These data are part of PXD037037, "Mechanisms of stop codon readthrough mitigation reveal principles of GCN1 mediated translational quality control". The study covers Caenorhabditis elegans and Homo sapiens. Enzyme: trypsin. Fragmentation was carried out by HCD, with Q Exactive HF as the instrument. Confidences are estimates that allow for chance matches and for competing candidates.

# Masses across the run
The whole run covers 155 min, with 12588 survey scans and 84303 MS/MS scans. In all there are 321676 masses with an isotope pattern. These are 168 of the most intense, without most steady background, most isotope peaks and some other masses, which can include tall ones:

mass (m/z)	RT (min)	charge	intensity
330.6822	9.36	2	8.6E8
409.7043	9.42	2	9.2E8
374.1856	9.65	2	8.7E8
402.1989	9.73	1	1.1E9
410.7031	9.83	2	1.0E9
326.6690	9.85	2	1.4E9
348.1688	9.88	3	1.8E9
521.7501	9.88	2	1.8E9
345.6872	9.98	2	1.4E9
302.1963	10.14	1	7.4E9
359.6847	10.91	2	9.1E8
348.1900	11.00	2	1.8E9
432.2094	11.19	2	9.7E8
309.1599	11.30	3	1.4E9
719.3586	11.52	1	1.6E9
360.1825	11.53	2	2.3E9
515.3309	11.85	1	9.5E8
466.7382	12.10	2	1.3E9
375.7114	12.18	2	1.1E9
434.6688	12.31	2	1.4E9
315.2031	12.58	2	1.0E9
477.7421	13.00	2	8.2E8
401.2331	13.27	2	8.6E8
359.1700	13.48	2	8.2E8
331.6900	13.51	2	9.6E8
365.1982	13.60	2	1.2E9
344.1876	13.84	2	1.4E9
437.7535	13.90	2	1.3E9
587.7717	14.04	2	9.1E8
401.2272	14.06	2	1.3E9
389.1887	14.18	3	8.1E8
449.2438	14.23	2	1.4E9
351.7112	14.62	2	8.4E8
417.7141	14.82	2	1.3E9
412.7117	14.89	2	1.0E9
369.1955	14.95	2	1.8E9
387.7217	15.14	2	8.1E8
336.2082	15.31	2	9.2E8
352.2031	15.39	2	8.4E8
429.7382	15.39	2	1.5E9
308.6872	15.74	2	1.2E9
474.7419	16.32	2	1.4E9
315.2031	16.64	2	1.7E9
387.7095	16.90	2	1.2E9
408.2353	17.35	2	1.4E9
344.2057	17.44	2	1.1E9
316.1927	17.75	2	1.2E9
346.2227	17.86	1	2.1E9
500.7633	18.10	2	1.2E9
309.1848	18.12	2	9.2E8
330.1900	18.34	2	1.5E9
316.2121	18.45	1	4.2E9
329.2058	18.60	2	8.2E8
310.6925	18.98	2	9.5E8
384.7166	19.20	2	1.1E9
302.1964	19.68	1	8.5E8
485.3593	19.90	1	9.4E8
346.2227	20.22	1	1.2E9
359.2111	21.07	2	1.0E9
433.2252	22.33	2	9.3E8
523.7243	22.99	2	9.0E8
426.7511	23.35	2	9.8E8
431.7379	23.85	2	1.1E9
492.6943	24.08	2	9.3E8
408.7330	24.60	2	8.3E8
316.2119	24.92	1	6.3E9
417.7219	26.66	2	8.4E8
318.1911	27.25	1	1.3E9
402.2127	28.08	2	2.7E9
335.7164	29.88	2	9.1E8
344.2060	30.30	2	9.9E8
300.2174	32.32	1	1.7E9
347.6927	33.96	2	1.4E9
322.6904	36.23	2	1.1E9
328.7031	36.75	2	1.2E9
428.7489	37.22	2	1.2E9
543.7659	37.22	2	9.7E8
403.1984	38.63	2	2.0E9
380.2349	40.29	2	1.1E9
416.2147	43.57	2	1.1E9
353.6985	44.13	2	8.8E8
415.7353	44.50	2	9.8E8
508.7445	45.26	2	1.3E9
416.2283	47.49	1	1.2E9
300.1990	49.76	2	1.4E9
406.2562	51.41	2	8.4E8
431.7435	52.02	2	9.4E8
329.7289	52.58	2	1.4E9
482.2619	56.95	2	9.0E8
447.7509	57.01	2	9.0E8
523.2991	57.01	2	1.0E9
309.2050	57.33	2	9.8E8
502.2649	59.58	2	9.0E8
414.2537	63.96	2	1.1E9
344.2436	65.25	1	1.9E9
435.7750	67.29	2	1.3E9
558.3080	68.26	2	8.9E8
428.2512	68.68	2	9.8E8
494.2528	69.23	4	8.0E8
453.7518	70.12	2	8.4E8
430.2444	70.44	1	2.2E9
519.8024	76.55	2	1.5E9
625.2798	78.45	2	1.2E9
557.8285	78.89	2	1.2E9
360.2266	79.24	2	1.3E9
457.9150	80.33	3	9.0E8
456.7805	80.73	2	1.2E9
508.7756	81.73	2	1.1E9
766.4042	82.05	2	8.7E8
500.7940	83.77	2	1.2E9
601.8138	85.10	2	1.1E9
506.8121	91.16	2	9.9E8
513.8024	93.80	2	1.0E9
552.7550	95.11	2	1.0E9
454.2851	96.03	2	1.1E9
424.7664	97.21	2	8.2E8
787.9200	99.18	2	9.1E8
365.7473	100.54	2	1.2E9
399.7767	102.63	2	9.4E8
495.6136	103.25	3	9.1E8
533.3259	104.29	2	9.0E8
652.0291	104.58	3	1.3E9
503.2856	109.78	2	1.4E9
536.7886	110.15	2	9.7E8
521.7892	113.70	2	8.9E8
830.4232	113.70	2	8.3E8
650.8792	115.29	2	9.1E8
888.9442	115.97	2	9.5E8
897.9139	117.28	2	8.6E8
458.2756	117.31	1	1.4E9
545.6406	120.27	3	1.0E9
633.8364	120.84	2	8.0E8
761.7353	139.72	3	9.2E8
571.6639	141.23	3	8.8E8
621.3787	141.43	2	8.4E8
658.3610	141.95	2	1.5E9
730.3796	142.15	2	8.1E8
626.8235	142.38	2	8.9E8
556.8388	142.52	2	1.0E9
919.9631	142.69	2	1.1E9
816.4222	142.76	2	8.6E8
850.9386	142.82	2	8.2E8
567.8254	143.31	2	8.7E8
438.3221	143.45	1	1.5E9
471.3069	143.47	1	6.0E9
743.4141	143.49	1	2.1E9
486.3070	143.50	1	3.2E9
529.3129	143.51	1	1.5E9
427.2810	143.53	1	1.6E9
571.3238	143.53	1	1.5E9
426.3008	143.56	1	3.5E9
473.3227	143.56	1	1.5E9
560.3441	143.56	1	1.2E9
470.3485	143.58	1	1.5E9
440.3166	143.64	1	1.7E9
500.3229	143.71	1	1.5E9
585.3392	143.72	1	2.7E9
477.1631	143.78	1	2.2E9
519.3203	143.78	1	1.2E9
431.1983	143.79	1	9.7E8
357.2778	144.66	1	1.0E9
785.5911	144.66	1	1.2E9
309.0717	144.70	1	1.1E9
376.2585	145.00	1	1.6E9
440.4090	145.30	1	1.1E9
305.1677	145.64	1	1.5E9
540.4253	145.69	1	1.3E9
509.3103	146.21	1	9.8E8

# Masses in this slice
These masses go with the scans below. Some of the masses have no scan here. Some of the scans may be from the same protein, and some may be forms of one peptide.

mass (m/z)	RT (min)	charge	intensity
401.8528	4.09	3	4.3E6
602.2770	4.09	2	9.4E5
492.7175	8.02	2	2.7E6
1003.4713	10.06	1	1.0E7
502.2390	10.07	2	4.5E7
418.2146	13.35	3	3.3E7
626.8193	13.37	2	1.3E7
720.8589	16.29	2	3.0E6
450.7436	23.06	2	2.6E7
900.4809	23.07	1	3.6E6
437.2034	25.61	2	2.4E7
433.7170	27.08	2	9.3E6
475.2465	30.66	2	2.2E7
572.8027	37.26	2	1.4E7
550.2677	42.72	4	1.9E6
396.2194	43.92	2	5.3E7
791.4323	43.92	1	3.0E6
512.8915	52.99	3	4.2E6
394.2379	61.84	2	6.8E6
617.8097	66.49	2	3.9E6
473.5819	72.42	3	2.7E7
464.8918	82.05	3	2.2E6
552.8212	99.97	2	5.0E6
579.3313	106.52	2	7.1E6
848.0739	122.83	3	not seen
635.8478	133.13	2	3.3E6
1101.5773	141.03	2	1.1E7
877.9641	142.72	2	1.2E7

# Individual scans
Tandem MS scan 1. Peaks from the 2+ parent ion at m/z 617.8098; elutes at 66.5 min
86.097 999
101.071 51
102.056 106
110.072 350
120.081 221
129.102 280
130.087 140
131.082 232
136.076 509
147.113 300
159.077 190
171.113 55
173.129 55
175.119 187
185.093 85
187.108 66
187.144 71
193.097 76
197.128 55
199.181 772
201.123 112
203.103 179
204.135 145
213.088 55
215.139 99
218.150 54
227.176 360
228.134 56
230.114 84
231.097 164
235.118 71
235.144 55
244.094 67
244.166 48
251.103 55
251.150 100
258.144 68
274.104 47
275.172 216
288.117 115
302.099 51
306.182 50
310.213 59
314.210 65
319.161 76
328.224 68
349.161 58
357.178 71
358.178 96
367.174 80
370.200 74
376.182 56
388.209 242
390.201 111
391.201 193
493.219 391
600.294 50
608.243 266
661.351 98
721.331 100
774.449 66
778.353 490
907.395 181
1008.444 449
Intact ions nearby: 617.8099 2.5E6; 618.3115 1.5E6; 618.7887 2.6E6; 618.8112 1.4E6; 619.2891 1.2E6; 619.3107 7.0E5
Matched peaks: 175.119 -> y1; 493.219 -> y4; 608.243 -> y5; 721.331 -> y6; 778.353 -> y7; 907.395 -> y8; 1008.444 -> y9; 227.176 -> b2; 328.224 -> b3; 310.213 -> b3-H2O; 199.181 -> a2; 171.113 -> internal GI; 187.144 -> internal LT-CO; 197.128 -> internal LT-H2O; 203.103 -> internal TE-CO; 213.088 -> internal TE-H2O; 215.139 -> internal LT; 231.097 -> internal TE; 288.117 -> internal TEG; 86.097 -> imm L/I; 102.056 -> imm E
Leading candidate: LLTEGIDGC[Carbamidomethyl]TR
Estimated confidence: almost certain, 99%
Protein: BolA-like protein 3 (CELE_Y105E8A.11, Q9NEY7)

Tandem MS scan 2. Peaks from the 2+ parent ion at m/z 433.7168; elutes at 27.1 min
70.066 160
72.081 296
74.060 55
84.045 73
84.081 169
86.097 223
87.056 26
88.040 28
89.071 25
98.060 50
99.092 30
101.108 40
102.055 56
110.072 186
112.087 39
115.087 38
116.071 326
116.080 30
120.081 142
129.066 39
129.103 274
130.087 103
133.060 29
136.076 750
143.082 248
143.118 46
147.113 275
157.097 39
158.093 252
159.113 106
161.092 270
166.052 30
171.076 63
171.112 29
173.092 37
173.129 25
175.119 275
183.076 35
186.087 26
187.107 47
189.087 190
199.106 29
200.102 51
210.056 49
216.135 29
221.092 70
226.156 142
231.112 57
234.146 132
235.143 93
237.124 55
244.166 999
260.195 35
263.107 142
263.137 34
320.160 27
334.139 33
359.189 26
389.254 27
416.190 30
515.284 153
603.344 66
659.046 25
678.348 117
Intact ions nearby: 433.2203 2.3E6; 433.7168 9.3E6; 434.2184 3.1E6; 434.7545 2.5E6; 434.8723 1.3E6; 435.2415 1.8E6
Matched peaks: 147.113 -> y1; 244.166 -> y2; 359.189 -> y3; 515.284 -> y5; 678.348 -> y6; 189.087 -> b2; 129.103 -> y1-H2O; 130.087 -> y1-NH3; 226.156 -> y2-H2O; 171.076 -> b2-H2O; 334.139 -> b3-H2O; 161.092 -> a2; 157.097 -> internal GV; 221.092 -> internal YG; 320.160 -> internal YGV; 70.066 -> imm P; 72.081 -> imm V; 74.060 -> imm T; 84.081 -> imm K-NH3; 88.040 -> imm D; 101.108 -> imm K; 136.076 -> imm Y
Leading candidate: STYGVDPK
Estimated confidence: almost certain, 98%
Protein: Delta-like protein (dsl-3, Q95Y10)

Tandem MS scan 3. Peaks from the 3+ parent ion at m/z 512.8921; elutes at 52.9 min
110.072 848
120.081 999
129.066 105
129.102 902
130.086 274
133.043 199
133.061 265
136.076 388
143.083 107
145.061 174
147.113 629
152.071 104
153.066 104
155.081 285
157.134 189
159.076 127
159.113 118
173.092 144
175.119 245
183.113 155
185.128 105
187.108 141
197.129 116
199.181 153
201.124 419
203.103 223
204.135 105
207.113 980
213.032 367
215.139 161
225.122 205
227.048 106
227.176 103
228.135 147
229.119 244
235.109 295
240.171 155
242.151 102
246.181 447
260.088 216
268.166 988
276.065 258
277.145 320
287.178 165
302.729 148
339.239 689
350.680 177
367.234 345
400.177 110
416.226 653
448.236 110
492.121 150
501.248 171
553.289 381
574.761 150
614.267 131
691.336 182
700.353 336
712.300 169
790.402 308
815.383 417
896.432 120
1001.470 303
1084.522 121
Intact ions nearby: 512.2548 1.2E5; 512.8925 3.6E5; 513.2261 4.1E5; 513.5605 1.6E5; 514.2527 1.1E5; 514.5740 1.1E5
Matched peaks: 203.103 -> y2; 416.226 -> y4; 553.289 -> y5; 277.145 -> y5++; 700.353 -> y6; 350.680 -> y6++; 815.383 -> y7; 1001.470 -> y9; 501.248 -> y9++; 574.761 -> y10++; 712.300 -> y12++; 229.119 -> b2; 896.432 -> y8-H2O; 1084.522 -> y10-CH4SO; 201.124 -> a2; 110.072 -> imm H; 120.081 -> imm F; 133.043 -> imm C(cam)
Leading candidate: IDC[Carbamidomethyl]M[Oxidation]SVDFHGRPS
Estimated confidence: almost certain, 99%
Protein: Amiloride-sensitive sodium channel (del-6, Q8MPW0)

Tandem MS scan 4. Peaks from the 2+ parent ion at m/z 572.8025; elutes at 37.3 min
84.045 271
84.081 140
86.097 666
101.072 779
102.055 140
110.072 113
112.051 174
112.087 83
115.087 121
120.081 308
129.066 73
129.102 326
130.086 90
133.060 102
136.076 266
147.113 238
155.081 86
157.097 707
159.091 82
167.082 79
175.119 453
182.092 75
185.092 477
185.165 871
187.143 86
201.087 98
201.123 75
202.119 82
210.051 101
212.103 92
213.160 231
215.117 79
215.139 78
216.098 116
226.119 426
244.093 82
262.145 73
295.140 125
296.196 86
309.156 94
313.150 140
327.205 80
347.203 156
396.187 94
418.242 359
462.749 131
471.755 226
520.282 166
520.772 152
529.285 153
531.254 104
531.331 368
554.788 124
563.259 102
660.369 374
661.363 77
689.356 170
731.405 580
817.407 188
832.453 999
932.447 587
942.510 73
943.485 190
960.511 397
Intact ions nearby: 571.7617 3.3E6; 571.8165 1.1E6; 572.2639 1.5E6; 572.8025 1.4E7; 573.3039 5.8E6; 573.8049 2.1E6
Matched peaks: 175.119 -> y1; 347.203 -> y3; 418.242 -> y4; 660.369 -> y6; 731.405 -> y7; 832.453 -> y8; 960.511 -> y9; 529.285 -> y10++; 185.092 -> b2; 313.150 -> b3; 942.510 -> y9-H2O; 943.485 -> y9-NH3; 471.755 -> y9-H2O++; 520.282 -> y10-H2O++; 520.772 -> y10-NH3++; 167.082 -> b2-H2O; 295.140 -> b3-H2O; 396.187 -> b4-H2O; 157.097 -> a2; 201.087 -> internal AE; 226.119 -> internal PQ; 84.045 -> imm E-H2O; 86.097 -> imm L/I; 101.072 -> imm Q; 102.055 -> imm E; 112.087 -> imm R-NH3
Leading candidate: SPQTAEIAATR
Estimated confidence: almost certain, 99%
Protein: Signal recognition particle subunit SRP72 (srpa-72, P91240)

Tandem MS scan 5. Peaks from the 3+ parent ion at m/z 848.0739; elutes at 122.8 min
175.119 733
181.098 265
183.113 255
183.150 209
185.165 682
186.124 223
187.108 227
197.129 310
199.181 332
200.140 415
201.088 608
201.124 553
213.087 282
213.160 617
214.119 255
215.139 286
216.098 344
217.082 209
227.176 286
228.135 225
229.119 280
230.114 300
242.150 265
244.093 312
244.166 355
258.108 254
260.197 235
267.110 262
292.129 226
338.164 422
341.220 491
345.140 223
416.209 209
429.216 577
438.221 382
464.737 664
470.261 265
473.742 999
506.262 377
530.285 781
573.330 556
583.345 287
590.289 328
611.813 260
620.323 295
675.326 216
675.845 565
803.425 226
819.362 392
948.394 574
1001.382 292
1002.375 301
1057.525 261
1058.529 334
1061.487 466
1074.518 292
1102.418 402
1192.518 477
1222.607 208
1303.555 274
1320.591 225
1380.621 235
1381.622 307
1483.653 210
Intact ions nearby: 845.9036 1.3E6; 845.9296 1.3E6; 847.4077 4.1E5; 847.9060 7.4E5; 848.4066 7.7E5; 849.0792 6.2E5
Matched peaks: 175.119 -> y1; 590.289 -> y5; 819.362 -> y7; 948.394 -> y8; 1061.487 -> y9; 1192.518 -> y10; 1320.591 -> y11; 1483.653 -> y12; 267.110 -> b2; 675.326 -> b6; 338.164 -> b6++; 438.221 -> b8++; 473.742 -> b9++; 530.285 -> b10++; 1222.607 -> b11; 611.813 -> b11++; 675.845 -> b12++; 1303.555 -> y11-NH3; 429.216 -> b8-H2O++; 464.737 -> b9-H2O++
Leading candidate: HEVTAHVTALYQMLENDEQGTR
Estimated confidence: almost certain, 99%
Protein: Amiloride-sensitive sodium channel (del-6, Q8MPW0)

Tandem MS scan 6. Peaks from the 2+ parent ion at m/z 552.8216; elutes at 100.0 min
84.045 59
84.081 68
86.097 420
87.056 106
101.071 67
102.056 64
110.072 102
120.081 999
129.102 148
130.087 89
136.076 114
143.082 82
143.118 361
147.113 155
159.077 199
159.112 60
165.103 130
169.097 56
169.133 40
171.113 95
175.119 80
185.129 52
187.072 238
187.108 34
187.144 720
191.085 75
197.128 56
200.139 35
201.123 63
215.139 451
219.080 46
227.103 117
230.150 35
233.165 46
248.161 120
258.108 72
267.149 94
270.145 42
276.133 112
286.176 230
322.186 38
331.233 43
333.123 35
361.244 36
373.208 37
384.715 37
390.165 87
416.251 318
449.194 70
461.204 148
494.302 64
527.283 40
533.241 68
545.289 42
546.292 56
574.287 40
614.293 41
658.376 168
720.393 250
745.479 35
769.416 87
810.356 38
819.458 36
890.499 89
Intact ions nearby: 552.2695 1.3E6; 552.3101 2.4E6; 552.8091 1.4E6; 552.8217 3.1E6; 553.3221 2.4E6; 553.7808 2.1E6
Matched peaks: 147.113 -> y1; 331.233 -> y3; 494.302 -> y4; 720.393 -> y6; 819.458 -> y7; 890.499 -> y8; 215.139 -> b2; 286.176 -> b3; 129.102 -> y1-H2O; 130.087 -> y1-NH3; 197.128 -> b2-H2O; 187.144 -> a2; 390.165 -> internal PEY; 461.204 -> internal PEYA; 574.287 -> internal PEYAL; 84.045 -> imm E-H2O; 84.081 -> imm K-NH3; 86.097 -> imm L/I; 102.056 -> imm E; 136.076 -> imm Y
Leading candidate: TLAVPEYALK
Estimated confidence: highly likely, 85%
Protein: Lon protease homolog, mitochondrial (lonp-1, O44952)

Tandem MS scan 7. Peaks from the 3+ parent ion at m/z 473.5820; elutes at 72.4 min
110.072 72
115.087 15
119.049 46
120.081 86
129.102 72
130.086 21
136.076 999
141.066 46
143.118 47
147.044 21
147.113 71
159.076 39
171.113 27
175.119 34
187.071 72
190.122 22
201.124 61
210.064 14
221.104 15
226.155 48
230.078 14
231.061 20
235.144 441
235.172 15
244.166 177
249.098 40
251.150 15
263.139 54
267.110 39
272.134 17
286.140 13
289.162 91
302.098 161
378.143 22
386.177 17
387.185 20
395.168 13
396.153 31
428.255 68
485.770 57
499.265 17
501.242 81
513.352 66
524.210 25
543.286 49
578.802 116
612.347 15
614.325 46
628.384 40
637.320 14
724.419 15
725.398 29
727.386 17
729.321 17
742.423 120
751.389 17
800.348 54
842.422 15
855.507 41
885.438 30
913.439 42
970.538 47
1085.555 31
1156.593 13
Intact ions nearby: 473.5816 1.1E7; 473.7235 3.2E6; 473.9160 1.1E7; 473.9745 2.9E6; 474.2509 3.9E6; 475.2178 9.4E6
Matched peaks: 147.113 -> y1; 244.166 -> y2; 513.352 -> y4; 628.384 -> y5; 742.423 -> y6; 855.507 -> y7; 428.255 -> y7++; 970.538 -> y8; 485.770 -> y8++; 1085.555 -> y9; 543.286 -> y9++; 1156.593 -> y10; 578.802 -> y10++; 263.139 -> b2; 129.102 -> y1-H2O; 130.086 -> y1-NH3; 226.155 -> y2-H2O; 724.419 -> y6-H2O; 725.398 -> y6-NH3; 235.144 -> a2; 143.118 -> internal VA-CO; 159.076 -> internal AD-CO; 171.113 -> internal VA; 187.071 -> internal AD; 230.078 -> internal ND; 231.061 -> internal DD; 272.134 -> internal DR; 286.140 -> internal VAD; 302.098 -> internal ADD; 386.177 -> internal NDR; 499.265 -> internal LNDR; 136.076 -> imm Y
Leading candidate: YVADDLNDRLPK
Estimated confidence: almost certain, 99%
Protein: UDP-glucuronosyltransferase (ugt-62, Q21603)
Looks chimeric with: EHEQLNDQFHIPDNR (4+), giving 175.119 -> y1; 267.110 -> b2; 289.162 -> y2; 396.153 -> b3; 501.242 -> y4; 524.210 -> b4; 614.325 -> y5; 751.389 -> y6

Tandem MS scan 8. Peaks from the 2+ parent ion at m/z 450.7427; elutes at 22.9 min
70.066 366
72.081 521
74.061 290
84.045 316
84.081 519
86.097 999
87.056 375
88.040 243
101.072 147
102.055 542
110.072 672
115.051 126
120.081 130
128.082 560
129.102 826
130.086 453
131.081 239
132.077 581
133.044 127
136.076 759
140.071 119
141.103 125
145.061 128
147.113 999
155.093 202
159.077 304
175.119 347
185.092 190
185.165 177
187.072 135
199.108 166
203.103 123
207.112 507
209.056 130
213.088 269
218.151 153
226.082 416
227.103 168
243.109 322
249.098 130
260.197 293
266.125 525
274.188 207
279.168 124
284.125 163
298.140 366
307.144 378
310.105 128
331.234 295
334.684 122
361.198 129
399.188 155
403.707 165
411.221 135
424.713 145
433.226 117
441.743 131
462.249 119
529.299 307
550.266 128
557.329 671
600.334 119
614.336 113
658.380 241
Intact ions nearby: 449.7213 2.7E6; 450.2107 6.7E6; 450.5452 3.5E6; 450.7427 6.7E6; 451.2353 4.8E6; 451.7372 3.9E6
Matched peaks: 147.113 -> y1; 260.197 -> y2; 331.234 -> y3; 557.329 -> y5; 279.168 -> y5++; 658.380 -> y6; 243.109 -> b2; 129.102 -> y1-H2O; 130.086 -> y1-NH3; 226.082 -> b2-NH3; 87.056 -> a1; 441.743 -> precursor-H2O++; 298.140 -> internal PEA; 399.188 -> internal TPEA; 70.066 -> imm P; 74.061 -> imm T; 84.045 -> imm E-H2O; 84.081 -> imm K-NH3; 86.097 -> imm L/I; 101.072 -> imm Q; 102.055 -> imm E
Leading candidate: NQTPEALK
Estimated confidence: almost certain, 99%
Protein: Signal recognition particle subunit SRP72 (srpa-72, P91240)

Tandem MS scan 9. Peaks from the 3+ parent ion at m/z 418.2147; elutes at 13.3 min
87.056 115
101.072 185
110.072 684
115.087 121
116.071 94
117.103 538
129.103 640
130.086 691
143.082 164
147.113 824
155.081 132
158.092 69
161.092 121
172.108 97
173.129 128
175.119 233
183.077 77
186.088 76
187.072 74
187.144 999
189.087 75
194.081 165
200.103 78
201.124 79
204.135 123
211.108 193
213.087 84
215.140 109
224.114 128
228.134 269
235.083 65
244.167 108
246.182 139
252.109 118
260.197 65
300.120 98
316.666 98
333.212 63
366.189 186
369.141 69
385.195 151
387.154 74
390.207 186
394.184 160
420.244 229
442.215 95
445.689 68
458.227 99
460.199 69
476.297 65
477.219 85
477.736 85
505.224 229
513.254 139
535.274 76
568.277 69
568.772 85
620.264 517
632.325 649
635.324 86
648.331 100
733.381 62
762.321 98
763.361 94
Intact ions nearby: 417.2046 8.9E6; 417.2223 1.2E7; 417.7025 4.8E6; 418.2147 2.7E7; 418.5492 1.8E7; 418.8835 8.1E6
Matched peaks: 147.113 -> y1; 246.182 -> y2; 333.212 -> y3; 420.244 -> y4; 535.274 -> y5; 632.325 -> y6; 316.666 -> y6++; 385.195 -> y7++; 442.215 -> y8++; 477.736 -> y9++; 513.254 -> y10++; 228.134 -> b2; 129.103 -> y1-H2O; 130.086 -> y1-NH3; 568.277 -> y11-H2O++; 568.772 -> y11-NH3++; 211.108 -> b2-NH3; 300.120 -> internal PDS; 387.154 -> internal PDSS; 394.184 -> internal AANH; 87.056 -> imm N; 101.072 -> imm Q; 110.072 -> imm H
Leading candidate: VQAANHPDSSVK
Estimated confidence: almost certain, 99%
Protein: Signal recognition particle subunit SRP72 (srpa-72, P91240)

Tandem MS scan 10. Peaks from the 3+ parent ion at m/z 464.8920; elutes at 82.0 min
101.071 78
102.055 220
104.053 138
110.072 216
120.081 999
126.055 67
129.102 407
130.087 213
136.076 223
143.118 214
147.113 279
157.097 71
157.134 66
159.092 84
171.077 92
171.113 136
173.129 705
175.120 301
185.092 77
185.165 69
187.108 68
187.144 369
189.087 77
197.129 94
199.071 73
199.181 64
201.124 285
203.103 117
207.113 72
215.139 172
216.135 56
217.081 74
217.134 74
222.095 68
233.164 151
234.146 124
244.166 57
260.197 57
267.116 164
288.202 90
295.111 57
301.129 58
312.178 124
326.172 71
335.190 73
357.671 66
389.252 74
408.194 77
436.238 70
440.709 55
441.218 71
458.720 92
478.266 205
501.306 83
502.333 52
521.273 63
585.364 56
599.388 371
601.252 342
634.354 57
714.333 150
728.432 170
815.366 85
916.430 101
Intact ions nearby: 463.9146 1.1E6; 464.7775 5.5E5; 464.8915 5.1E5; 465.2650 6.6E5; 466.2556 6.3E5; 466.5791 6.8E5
Matched peaks: 175.120 -> y1; 312.178 -> y2; 441.218 -> y3; 601.252 -> y4; 301.129 -> y4++; 714.333 -> y5; 357.671 -> y5++; 408.194 -> y6++; 916.430 -> y7; 458.720 -> y7++; 217.081 -> b2; 199.071 -> b2-H2O; 102.055 -> a1; 189.087 -> a2; 110.072 -> imm H; 120.081 -> imm F
Leading candidate: ESFITTIC[Carbamidomethyl]EHR
Estimated confidence: almost certain, 99%
Protein: Anaphase-promoting complex subunit emb-1 (emb-1, Q09410)
Looks chimeric with: SIEPLTIR (2+), giving 201.124 -> b2; 288.202 -> y2; 389.252 -> y3; 502.333 -> y4; 599.388 -> y5; 728.432 -> y6

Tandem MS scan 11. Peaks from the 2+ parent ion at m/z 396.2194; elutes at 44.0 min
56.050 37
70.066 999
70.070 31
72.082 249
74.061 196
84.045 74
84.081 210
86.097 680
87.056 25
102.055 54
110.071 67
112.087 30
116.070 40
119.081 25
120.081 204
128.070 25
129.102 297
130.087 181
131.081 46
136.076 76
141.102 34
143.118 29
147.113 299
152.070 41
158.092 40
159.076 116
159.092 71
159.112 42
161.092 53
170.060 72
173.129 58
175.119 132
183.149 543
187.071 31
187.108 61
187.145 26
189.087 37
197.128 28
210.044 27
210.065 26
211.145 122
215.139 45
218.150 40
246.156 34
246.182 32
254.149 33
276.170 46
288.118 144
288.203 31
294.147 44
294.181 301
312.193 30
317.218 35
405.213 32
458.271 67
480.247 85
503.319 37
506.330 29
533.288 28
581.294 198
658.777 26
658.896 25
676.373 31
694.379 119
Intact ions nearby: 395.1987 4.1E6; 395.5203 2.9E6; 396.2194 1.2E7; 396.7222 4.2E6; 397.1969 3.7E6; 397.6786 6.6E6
Matched peaks: 147.113 -> y1; 294.181 -> y2; 480.247 -> y4; 581.294 -> y5; 694.379 -> y6; 211.145 -> b2; 312.193 -> b3; 129.102 -> y1-H2O; 130.087 -> y1-NH3; 276.170 -> y2-H2O; 405.213 -> y3-H2O; 676.373 -> y6-H2O; 183.149 -> a2; 131.081 -> internal TG-CO; 159.076 -> internal TG; 187.071 -> internal GE; 187.145 -> internal LT-CO; 197.128 -> internal LT-H2O; 215.139 -> internal LT; 288.118 -> internal TGE; 70.066 -> imm P; 74.061 -> imm T; 84.045 -> imm E-H2O; 84.081 -> imm K-NH3; 86.097 -> imm L/I; 102.055 -> imm E; 120.081 -> imm F
Leading candidate: PLTGEFK
Estimated confidence: highly likely, 95%
Protein: UDP-glucuronosyltransferase (ugt-62, Q21603)

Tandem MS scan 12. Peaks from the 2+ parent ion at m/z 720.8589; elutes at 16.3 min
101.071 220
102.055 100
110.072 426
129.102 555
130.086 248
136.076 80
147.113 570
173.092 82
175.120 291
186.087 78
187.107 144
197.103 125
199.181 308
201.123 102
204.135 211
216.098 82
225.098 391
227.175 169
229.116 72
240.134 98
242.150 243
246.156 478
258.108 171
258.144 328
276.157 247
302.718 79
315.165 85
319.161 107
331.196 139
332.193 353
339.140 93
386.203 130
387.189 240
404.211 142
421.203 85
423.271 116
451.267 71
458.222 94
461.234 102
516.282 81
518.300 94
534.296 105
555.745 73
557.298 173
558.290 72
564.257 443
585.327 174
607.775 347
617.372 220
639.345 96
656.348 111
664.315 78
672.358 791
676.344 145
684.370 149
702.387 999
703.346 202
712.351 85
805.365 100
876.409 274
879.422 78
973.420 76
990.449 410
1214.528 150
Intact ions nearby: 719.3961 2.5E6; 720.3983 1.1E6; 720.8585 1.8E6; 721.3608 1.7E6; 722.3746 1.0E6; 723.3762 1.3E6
Matched peaks: 147.113 -> y1; 332.193 -> y3; 461.234 -> y4; 805.365 -> y7; 876.409 -> y8; 990.449 -> y9; 564.257 -> y10++; 1214.528 -> y11; 607.775 -> y11++; 664.315 -> y12++; 227.175 -> b2; 451.267 -> b4; 879.422 -> b8; 129.102 -> y1-H2O; 130.086 -> y1-NH3; 258.144 -> y2-NH3; 315.165 -> y3-NH3; 973.420 -> y9-NH3; 555.745 -> y10-NH3++; 199.181 -> a2; 423.271 -> a4; 712.351 -> precursor-NH3++; 339.140 -> internal SHN; 101.071 -> imm Q; 102.055 -> imm E; 110.072 -> imm H
Leading candidate: LLSHNAENTEGQK
Estimated confidence: almost certain, 99%
Protein: Amiloride-sensitive sodium channel (del-6, Q8MPW0)

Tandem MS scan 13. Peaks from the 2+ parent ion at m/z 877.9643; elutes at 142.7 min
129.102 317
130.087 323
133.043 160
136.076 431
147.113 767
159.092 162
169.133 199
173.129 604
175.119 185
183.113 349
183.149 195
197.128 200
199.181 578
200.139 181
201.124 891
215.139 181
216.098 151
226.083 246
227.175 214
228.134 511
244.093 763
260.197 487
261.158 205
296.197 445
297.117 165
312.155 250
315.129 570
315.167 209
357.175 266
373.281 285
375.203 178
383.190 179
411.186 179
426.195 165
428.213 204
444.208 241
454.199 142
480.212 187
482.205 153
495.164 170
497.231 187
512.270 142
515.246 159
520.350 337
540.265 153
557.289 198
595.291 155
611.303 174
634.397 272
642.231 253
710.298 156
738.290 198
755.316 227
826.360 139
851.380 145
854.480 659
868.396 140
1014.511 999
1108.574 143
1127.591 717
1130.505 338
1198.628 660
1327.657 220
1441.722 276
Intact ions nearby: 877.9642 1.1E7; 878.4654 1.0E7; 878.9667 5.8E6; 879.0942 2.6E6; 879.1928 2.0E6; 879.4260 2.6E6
Matched peaks: 147.113 -> y1; 260.197 -> y2; 373.281 -> y3; 520.350 -> y4; 634.397 -> y5; 854.480 -> y7; 1014.511 -> y8; 1127.591 -> y9; 1198.628 -> y10; 1327.657 -> y11; 1441.722 -> y12; 201.124 -> b2; 557.289 -> b5; 129.102 -> y1-H2O; 130.087 -> y1-NH3; 183.113 -> b2-H2O; 296.197 -> b3-H2O; 540.265 -> b5-NH3; 611.303 -> b6-NH3; 173.129 -> a2; 199.181 -> internal LI-CO; 200.139 -> internal LN-CO; 216.098 -> internal NE-CO; 226.083 -> internal NE-H2O; 227.175 -> internal LI; 228.134 -> internal LN; 244.093 -> internal NE; 261.158 -> internal FL; 297.117 -> internal NEA-H2O; 315.129 -> internal NEA; 315.167 -> internal SLN; 357.175 -> internal LNE; 375.203 -> internal NFL; 428.213 -> internal LNEA; 444.208 -> internal SLNE; 482.205 -> internal GYNF; 495.164 -> internal C[Carbamidomethyl]GYN; 133.043 -> imm C(cam); 136.076 -> imm Y
Leading candidate: LSLNEALC[Carbamidomethyl]GYNFLIK
Estimated confidence: almost certain, 99%
Protein: DNaJ domain (Prokaryotic heat shock protein) (dnj-19, O16303)

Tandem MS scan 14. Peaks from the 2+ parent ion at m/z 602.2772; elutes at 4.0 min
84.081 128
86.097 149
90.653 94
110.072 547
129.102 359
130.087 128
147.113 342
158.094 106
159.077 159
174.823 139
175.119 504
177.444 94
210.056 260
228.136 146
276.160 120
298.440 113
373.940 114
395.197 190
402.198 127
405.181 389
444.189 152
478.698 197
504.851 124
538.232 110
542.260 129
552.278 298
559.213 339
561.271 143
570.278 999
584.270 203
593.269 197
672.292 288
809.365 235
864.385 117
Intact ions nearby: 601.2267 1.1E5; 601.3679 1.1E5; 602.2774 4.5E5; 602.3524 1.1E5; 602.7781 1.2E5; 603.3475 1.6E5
Matched peaks: 147.113 -> y1; 395.197 -> y3; 444.189 -> b4; 559.213 -> b5; 672.292 -> b6; 809.365 -> b7; 405.181 -> b7++; 478.698 -> b8++; 129.102 -> y1-H2O; 130.087 -> y1-NH3; 570.278 -> precursor-CH4SO++; 593.269 -> precursor-H2O++; 84.081 -> imm K-NH3; 86.097 -> imm L/I; 110.072 -> imm H
Leading candidate: RDGDDLHM[Oxidation]TK
Estimated confidence: almost certain, 99%
Protein: DNaJ domain (Prokaryotic heat shock protein) (dnj-19, O16303)

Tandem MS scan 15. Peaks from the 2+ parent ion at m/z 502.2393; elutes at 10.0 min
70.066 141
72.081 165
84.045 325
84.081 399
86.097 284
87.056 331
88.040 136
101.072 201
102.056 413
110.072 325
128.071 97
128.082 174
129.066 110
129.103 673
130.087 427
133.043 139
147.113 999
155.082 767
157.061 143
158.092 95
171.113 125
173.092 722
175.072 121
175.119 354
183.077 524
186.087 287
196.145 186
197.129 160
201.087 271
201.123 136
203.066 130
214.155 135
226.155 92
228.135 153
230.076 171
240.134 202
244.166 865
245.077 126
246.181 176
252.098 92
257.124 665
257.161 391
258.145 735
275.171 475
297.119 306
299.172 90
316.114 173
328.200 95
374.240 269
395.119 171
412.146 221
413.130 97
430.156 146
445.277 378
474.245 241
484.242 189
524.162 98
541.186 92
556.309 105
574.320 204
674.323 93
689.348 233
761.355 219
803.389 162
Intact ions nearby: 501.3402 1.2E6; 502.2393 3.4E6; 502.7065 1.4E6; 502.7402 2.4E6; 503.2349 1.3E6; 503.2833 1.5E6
Matched peaks: 147.113 -> y1; 275.171 -> y2; 374.240 -> y3; 445.277 -> y4; 574.320 -> y5; 689.348 -> y6; 803.389 -> y7; 201.087 -> b2; 430.156 -> b4; 129.103 -> y1-H2O; 130.087 -> y1-NH3; 257.161 -> y2-H2O; 258.145 -> y2-NH3; 556.309 -> y5-H2O; 183.077 -> b2-H2O; 297.119 -> b3-H2O; 412.146 -> b4-H2O; 413.130 -> b4-NH3; 541.186 -> b5-H2O; 102.056 -> a1; 173.092 -> a2; 158.092 -> internal AN-CO; 171.113 -> internal AV; 186.087 -> internal AN; 228.135 -> internal VQ; 230.076 -> internal ND; 245.077 -> internal DE; 299.172 -> internal AVQ; 316.114 -> internal DEA; 72.081 -> imm V; 84.045 -> imm E-H2O; 84.081 -> imm K-NH3; 87.056 -> imm N; 88.040 -> imm D; 101.072 -> imm Q
Leading candidate: EANDEAVQK
Estimated confidence: almost certain, 99%
Protein: CUB domain-containing protein (CELE_H34I24.2, O76672)

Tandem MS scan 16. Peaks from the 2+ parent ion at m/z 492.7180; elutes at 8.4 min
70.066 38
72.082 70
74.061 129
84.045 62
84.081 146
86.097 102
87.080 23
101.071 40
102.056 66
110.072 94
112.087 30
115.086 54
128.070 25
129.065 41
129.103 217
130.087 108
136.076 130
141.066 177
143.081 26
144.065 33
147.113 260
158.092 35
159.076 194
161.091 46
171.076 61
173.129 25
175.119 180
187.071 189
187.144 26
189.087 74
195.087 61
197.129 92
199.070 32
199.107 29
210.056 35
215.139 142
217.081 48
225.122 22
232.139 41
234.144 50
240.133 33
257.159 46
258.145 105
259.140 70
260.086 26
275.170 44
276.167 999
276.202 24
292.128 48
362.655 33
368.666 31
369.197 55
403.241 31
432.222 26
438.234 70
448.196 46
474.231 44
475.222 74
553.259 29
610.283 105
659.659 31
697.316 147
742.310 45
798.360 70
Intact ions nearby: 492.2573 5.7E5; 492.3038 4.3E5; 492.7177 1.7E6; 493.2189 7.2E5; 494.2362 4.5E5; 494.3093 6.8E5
Matched peaks: 147.113 -> y1; 275.170 -> y2; 438.234 -> y3; 553.259 -> y4; 610.283 -> y5; 697.316 -> y6; 798.360 -> y7; 187.071 -> b2; 129.103 -> y1-H2O; 130.087 -> y1-NH3; 257.159 -> y2-H2O; 258.145 -> y2-NH3; 448.196 -> y8-H2O++; 159.076 -> a2; 260.086 -> internal SGD; 74.061 -> imm T; 84.045 -> imm Q-NH3; 84.081 -> imm K-NH3; 101.071 -> imm Q; 136.076 -> imm Y
Leading candidate: ADTSGDYQK
Estimated confidence: almost certain, 99%
Protein: Signal recognition particle subunit SRP72 (srpa-72, P91240)

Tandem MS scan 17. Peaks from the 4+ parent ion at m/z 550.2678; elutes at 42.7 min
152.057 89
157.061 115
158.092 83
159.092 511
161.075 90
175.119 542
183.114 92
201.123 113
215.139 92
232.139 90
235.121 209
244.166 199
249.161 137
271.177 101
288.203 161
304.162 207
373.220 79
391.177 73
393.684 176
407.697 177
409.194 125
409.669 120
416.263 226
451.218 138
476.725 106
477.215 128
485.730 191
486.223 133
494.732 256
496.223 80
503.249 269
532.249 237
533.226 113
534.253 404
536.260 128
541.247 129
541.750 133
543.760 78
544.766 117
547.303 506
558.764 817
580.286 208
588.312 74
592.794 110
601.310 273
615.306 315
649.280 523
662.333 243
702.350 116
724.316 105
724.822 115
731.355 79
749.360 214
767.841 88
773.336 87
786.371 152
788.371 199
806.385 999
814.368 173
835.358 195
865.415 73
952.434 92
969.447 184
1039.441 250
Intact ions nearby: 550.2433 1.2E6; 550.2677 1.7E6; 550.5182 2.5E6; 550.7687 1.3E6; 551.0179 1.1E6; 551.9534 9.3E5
Matched peaks: 175.119 -> y1; 288.203 -> y2; 416.263 -> y3; 547.303 -> y4; 662.333 -> y5; 749.360 -> y6; 806.385 -> y7; 969.447 -> y8; 580.286 -> b5; 407.697 -> b7++; 451.218 -> b8++; 494.732 -> b9++; 558.764 -> b10++; 615.306 -> b11++; 158.092 -> y1-NH3; 271.177 -> y2-NH3; 731.355 -> y6-H2O; 788.371 -> y7-H2O; 183.114 -> b2-NH3; 485.730 -> b9-H2O++; 486.223 -> b9-NH3++; 235.121 -> internal HP
Leading candidate: KAENHPHSSQLYGSDMQIR
Estimated confidence: almost certain, 99%
Protein: Growth hormone-inducible transmembrane protein (CELE_K11H12.8, P91373)

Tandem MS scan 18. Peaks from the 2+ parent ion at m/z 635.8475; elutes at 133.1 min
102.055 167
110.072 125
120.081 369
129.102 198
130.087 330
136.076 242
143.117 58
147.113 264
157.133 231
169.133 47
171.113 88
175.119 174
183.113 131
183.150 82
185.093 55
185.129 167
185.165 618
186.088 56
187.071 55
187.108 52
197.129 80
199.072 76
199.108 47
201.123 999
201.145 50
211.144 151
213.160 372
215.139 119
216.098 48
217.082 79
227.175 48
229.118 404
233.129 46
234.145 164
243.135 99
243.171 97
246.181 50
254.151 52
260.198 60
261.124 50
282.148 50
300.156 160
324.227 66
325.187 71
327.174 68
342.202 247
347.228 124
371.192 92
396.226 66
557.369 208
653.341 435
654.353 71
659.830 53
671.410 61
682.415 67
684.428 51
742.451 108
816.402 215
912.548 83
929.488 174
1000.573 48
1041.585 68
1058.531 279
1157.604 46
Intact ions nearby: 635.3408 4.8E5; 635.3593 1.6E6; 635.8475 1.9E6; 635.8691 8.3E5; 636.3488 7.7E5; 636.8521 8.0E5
Matched peaks: 175.119 -> y1; 653.341 -> y5; 327.174 -> y5++; 816.402 -> y6; 929.488 -> y7; 1058.531 -> y8; 1157.604 -> y9; 213.160 -> b2; 342.202 -> b3; 185.165 -> a2; 102.055 -> imm E; 120.081 -> imm F; 136.076 -> imm Y
Leading candidate: IVELYPYFAR
Estimated confidence: almost certain, 99%
Protein: INTegrator complex Subunit homolog (ints-2, E5QCH1)
Looks chimeric with: DLEGLANPIISK (2+), giving 147.113 -> y1; 229.118 -> b2; 234.145 -> y2; 347.228 -> y3; 557.369 -> y5; 671.410 -> y6; 742.451 -> y7; 912.548 -> y9

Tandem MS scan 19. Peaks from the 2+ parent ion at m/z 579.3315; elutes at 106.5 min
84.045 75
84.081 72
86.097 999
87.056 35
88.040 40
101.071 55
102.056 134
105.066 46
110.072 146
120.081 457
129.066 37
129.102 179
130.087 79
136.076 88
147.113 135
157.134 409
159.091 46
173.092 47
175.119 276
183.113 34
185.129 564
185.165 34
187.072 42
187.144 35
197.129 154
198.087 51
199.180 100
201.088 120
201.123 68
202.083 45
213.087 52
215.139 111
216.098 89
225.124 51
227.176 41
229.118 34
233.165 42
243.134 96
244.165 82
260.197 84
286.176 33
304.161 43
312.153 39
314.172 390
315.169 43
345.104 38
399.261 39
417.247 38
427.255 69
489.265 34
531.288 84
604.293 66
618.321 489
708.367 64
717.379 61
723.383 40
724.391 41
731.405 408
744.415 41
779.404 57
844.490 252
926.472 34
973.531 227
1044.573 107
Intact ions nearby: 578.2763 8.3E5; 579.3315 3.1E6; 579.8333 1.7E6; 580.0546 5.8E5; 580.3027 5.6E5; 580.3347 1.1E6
Matched peaks: 175.119 -> y1; 304.161 -> y2; 417.247 -> y3; 531.288 -> y4; 618.321 -> y5; 731.405 -> y6; 844.490 -> y7; 973.531 -> y8; 1044.573 -> y9; 185.129 -> b2; 314.172 -> b3; 427.255 -> b4; 724.391 -> b7-NH3; 157.134 -> a2; 286.176 -> a3; 399.261 -> a4; 173.092 -> internal AE-CO; 183.113 -> internal IS-H2O; 199.180 -> internal LI-CO; 201.088 -> internal AE; 201.123 -> internal IS; 202.083 -> internal SN; 215.139 -> internal EL-CO; 225.124 -> internal EL-H2O; 227.176 -> internal LI; 243.134 -> internal EL; 315.169 -> internal ISN; 84.045 -> imm E-H2O; 86.097 -> imm L/I; 87.056 -> imm N; 102.056 -> imm E
Leading candidate: LAELISNLER
Estimated confidence: almost certain, 99%
Protein: Probable glycerol-3-phosphate acyltransferase, mitochondrial (acl-6, Q22949)

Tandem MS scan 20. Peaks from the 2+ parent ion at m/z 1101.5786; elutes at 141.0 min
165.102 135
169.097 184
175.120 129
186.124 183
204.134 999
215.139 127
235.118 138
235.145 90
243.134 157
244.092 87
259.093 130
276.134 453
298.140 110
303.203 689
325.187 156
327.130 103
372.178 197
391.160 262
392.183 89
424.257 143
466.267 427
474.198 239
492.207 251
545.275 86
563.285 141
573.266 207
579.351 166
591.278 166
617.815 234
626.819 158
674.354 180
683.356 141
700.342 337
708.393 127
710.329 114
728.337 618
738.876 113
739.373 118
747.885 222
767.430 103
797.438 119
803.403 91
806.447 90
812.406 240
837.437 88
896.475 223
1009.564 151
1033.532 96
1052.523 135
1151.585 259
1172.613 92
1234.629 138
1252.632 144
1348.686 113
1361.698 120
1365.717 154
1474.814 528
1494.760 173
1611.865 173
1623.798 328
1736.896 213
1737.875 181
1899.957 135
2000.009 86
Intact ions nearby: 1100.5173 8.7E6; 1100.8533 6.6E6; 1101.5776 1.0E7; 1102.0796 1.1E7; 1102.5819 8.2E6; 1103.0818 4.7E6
Matched peaks: 204.134 -> y2; 303.203 -> y3; 466.267 -> y4; 579.351 -> y5; 708.393 -> y6; 837.437 -> y7; 1474.814 -> y13; 1611.865 -> y14; 806.447 -> y14++; 276.134 -> b2; 391.160 -> b3; 492.207 -> b4; 591.278 -> b5; 728.337 -> b6; 1052.523 -> b9; 1151.585 -> b10; 1252.632 -> b11; 626.819 -> b11++; 1365.717 -> b12; 683.356 -> b12++; 1494.760 -> b13; 747.885 -> b13++; 1623.798 -> b14; 812.406 -> b14++; 1736.896 -> b15; 1899.957 -> b16; 186.124 -> y2-H2O; 797.438 -> y14-H2O++; 474.198 -> b4-H2O; 573.266 -> b5-H2O; 710.329 -> b6-H2O; 1234.629 -> b11-H2O; 617.815 -> b11-H2O++; 1348.686 -> b12-NH3; 674.354 -> b12-H2O++; 738.876 -> b13-H2O++; 739.373 -> b13-NH3++; 803.403 -> b14-H2O++; 563.285 -> a5; 700.342 -> a6; 215.139 -> internal TL; 235.118 -> internal HP; 243.134 -> internal LE; 244.092 -> internal QD; 259.093 -> internal EE; 325.187 -> internal PLN; 372.178 -> internal LEE; 424.257 -> internal PLNV
Leading candidate: FQDTVHPLNVTLEELYVGK
Estimated confidence: almost certain, 99%
Protein: DNaJ domain (Prokaryotic heat shock protein) (dnj-19, O16303)

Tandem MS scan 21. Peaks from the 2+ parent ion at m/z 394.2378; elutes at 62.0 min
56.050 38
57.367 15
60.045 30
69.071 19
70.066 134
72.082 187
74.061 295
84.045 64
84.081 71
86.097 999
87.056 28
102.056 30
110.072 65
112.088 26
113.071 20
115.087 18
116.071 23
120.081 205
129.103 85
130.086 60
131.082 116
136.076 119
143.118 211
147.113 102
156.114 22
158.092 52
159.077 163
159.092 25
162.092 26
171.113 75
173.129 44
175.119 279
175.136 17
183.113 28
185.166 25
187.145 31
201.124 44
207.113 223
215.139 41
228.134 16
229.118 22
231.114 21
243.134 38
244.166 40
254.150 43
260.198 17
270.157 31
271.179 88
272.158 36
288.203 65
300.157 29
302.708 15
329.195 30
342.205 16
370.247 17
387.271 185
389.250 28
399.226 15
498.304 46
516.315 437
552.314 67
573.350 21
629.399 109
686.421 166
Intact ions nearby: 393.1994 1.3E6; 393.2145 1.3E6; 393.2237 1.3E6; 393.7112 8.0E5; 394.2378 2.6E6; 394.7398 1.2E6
Matched peaks: 175.119 -> y1; 288.203 -> y2; 387.271 -> y3; 516.315 -> y4; 629.399 -> y5; 686.421 -> y6; 159.077 -> b2; 272.158 -> b3; 158.092 -> y1-NH3; 271.179 -> y2-NH3; 370.247 -> y3-NH3; 498.304 -> y4-H2O; 254.150 -> b3-H2O; 74.061 -> a1; 131.082 -> a2; 244.166 -> a3; 143.118 -> internal GI-CO; 171.113 -> internal GI; 201.124 -> internal EV-CO; 215.139 -> internal IE-CO; 229.118 -> internal EV; 243.134 -> internal IE; 300.157 -> internal GIE; 342.205 -> internal IEV; 399.226 -> internal GIEV; 72.082 -> imm V; 84.045 -> imm E-H2O; 86.097 -> imm L/I; 102.056 -> imm E; 112.088 -> imm R-NH3
Leading candidate: TGIEVLR
Estimated confidence: almost certain, 99%
Protein: Amiloride-sensitive sodium channel (del-6, Q8MPW0)

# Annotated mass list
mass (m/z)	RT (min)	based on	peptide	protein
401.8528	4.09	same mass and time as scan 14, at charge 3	RDGDDLHM[Oxidation]TK	dnj-19
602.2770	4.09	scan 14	RDGDDLHM[Oxidation]TK	dnj-19
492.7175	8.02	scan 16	ADTSGDYQK	srpa-72
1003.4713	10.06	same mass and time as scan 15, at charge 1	EANDEAVQK	CUB domain-containing protein (O76672)
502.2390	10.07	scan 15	EANDEAVQK	CUB domain-containing protein (O76672)
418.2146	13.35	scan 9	VQAANHPDSSVK	srpa-72
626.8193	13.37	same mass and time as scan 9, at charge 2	VQAANHPDSSVK	srpa-72
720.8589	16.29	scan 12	LLSHNAENTEGQK	del-6
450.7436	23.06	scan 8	NQTPEALK	srpa-72
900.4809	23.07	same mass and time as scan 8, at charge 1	NQTPEALK	srpa-72
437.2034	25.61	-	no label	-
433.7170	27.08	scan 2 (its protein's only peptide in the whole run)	STYGVDPK	dsl-3 (rests on one peptide)
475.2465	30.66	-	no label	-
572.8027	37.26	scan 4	SPQTAEIAATR	srpa-72
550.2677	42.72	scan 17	KAENHPHSSQLYGSDMQIR	Growth hormone-inducible transmembrane protein (P91373)
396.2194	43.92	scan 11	PLTGEFK	ugt-62
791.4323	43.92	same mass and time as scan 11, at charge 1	PLTGEFK	ugt-62
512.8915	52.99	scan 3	IDC[Carbamidomethyl]M[Oxidation]SVDFHGRPS	del-6
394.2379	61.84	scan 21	TGIEVLR	del-6
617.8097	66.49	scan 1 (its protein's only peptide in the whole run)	LLTEGIDGC[Carbamidomethyl]TR	BolA-like protein 3 (Q9NEY7) (rests on one peptide)
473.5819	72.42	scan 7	YVADDLNDRLPK	ugt-62
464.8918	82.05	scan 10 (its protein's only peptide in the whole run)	ESFITTIC[Carbamidomethyl]EHR	emb-1 (rests on one peptide)
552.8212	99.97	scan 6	TLAVPEYALK	lonp-1
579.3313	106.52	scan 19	LAELISNLER	acl-6
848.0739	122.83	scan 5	HEVTAHVTALYQMLENDEQGTR	del-6
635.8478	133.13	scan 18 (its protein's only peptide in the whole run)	IVELYPYFAR	ints-2 (rests on one peptide)
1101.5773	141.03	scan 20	FQDTVHPLNVTLEELYVGK	dnj-19
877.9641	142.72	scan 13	LSLNEALC[Carbamidomethyl]GYNFLIK	dnj-19

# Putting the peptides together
- Scans 3, 5, 12 and 21: 4 peptides of Amiloride-sensitive sodium channel (del-6, Q8MPW0). These scans cover residues 203-209, 265-290 and 316-337 of its 577 residues.
- Scans 4, 8, 9 and 16: 4 peptides of Signal recognition particle subunit SRP72 (srpa-72, P91240). These scans cover residues 19-27, 246-257, 422-429 and 522-532 of its 635 residues.
- Scans 7 and 11: 2 peptides of UDP-glucuronosyltransferase (ugt-62, Q21603). These scans cover residues 285-291 and 338-349 of its 531 residues.
- Scans 13, 14 and 20: 3 peptides of DNaJ domain (Prokaryotic heat shock protein) (dnj-19, O16303). These scans cover residues 139-157, 289-298 and 300-314 of its 439 residues.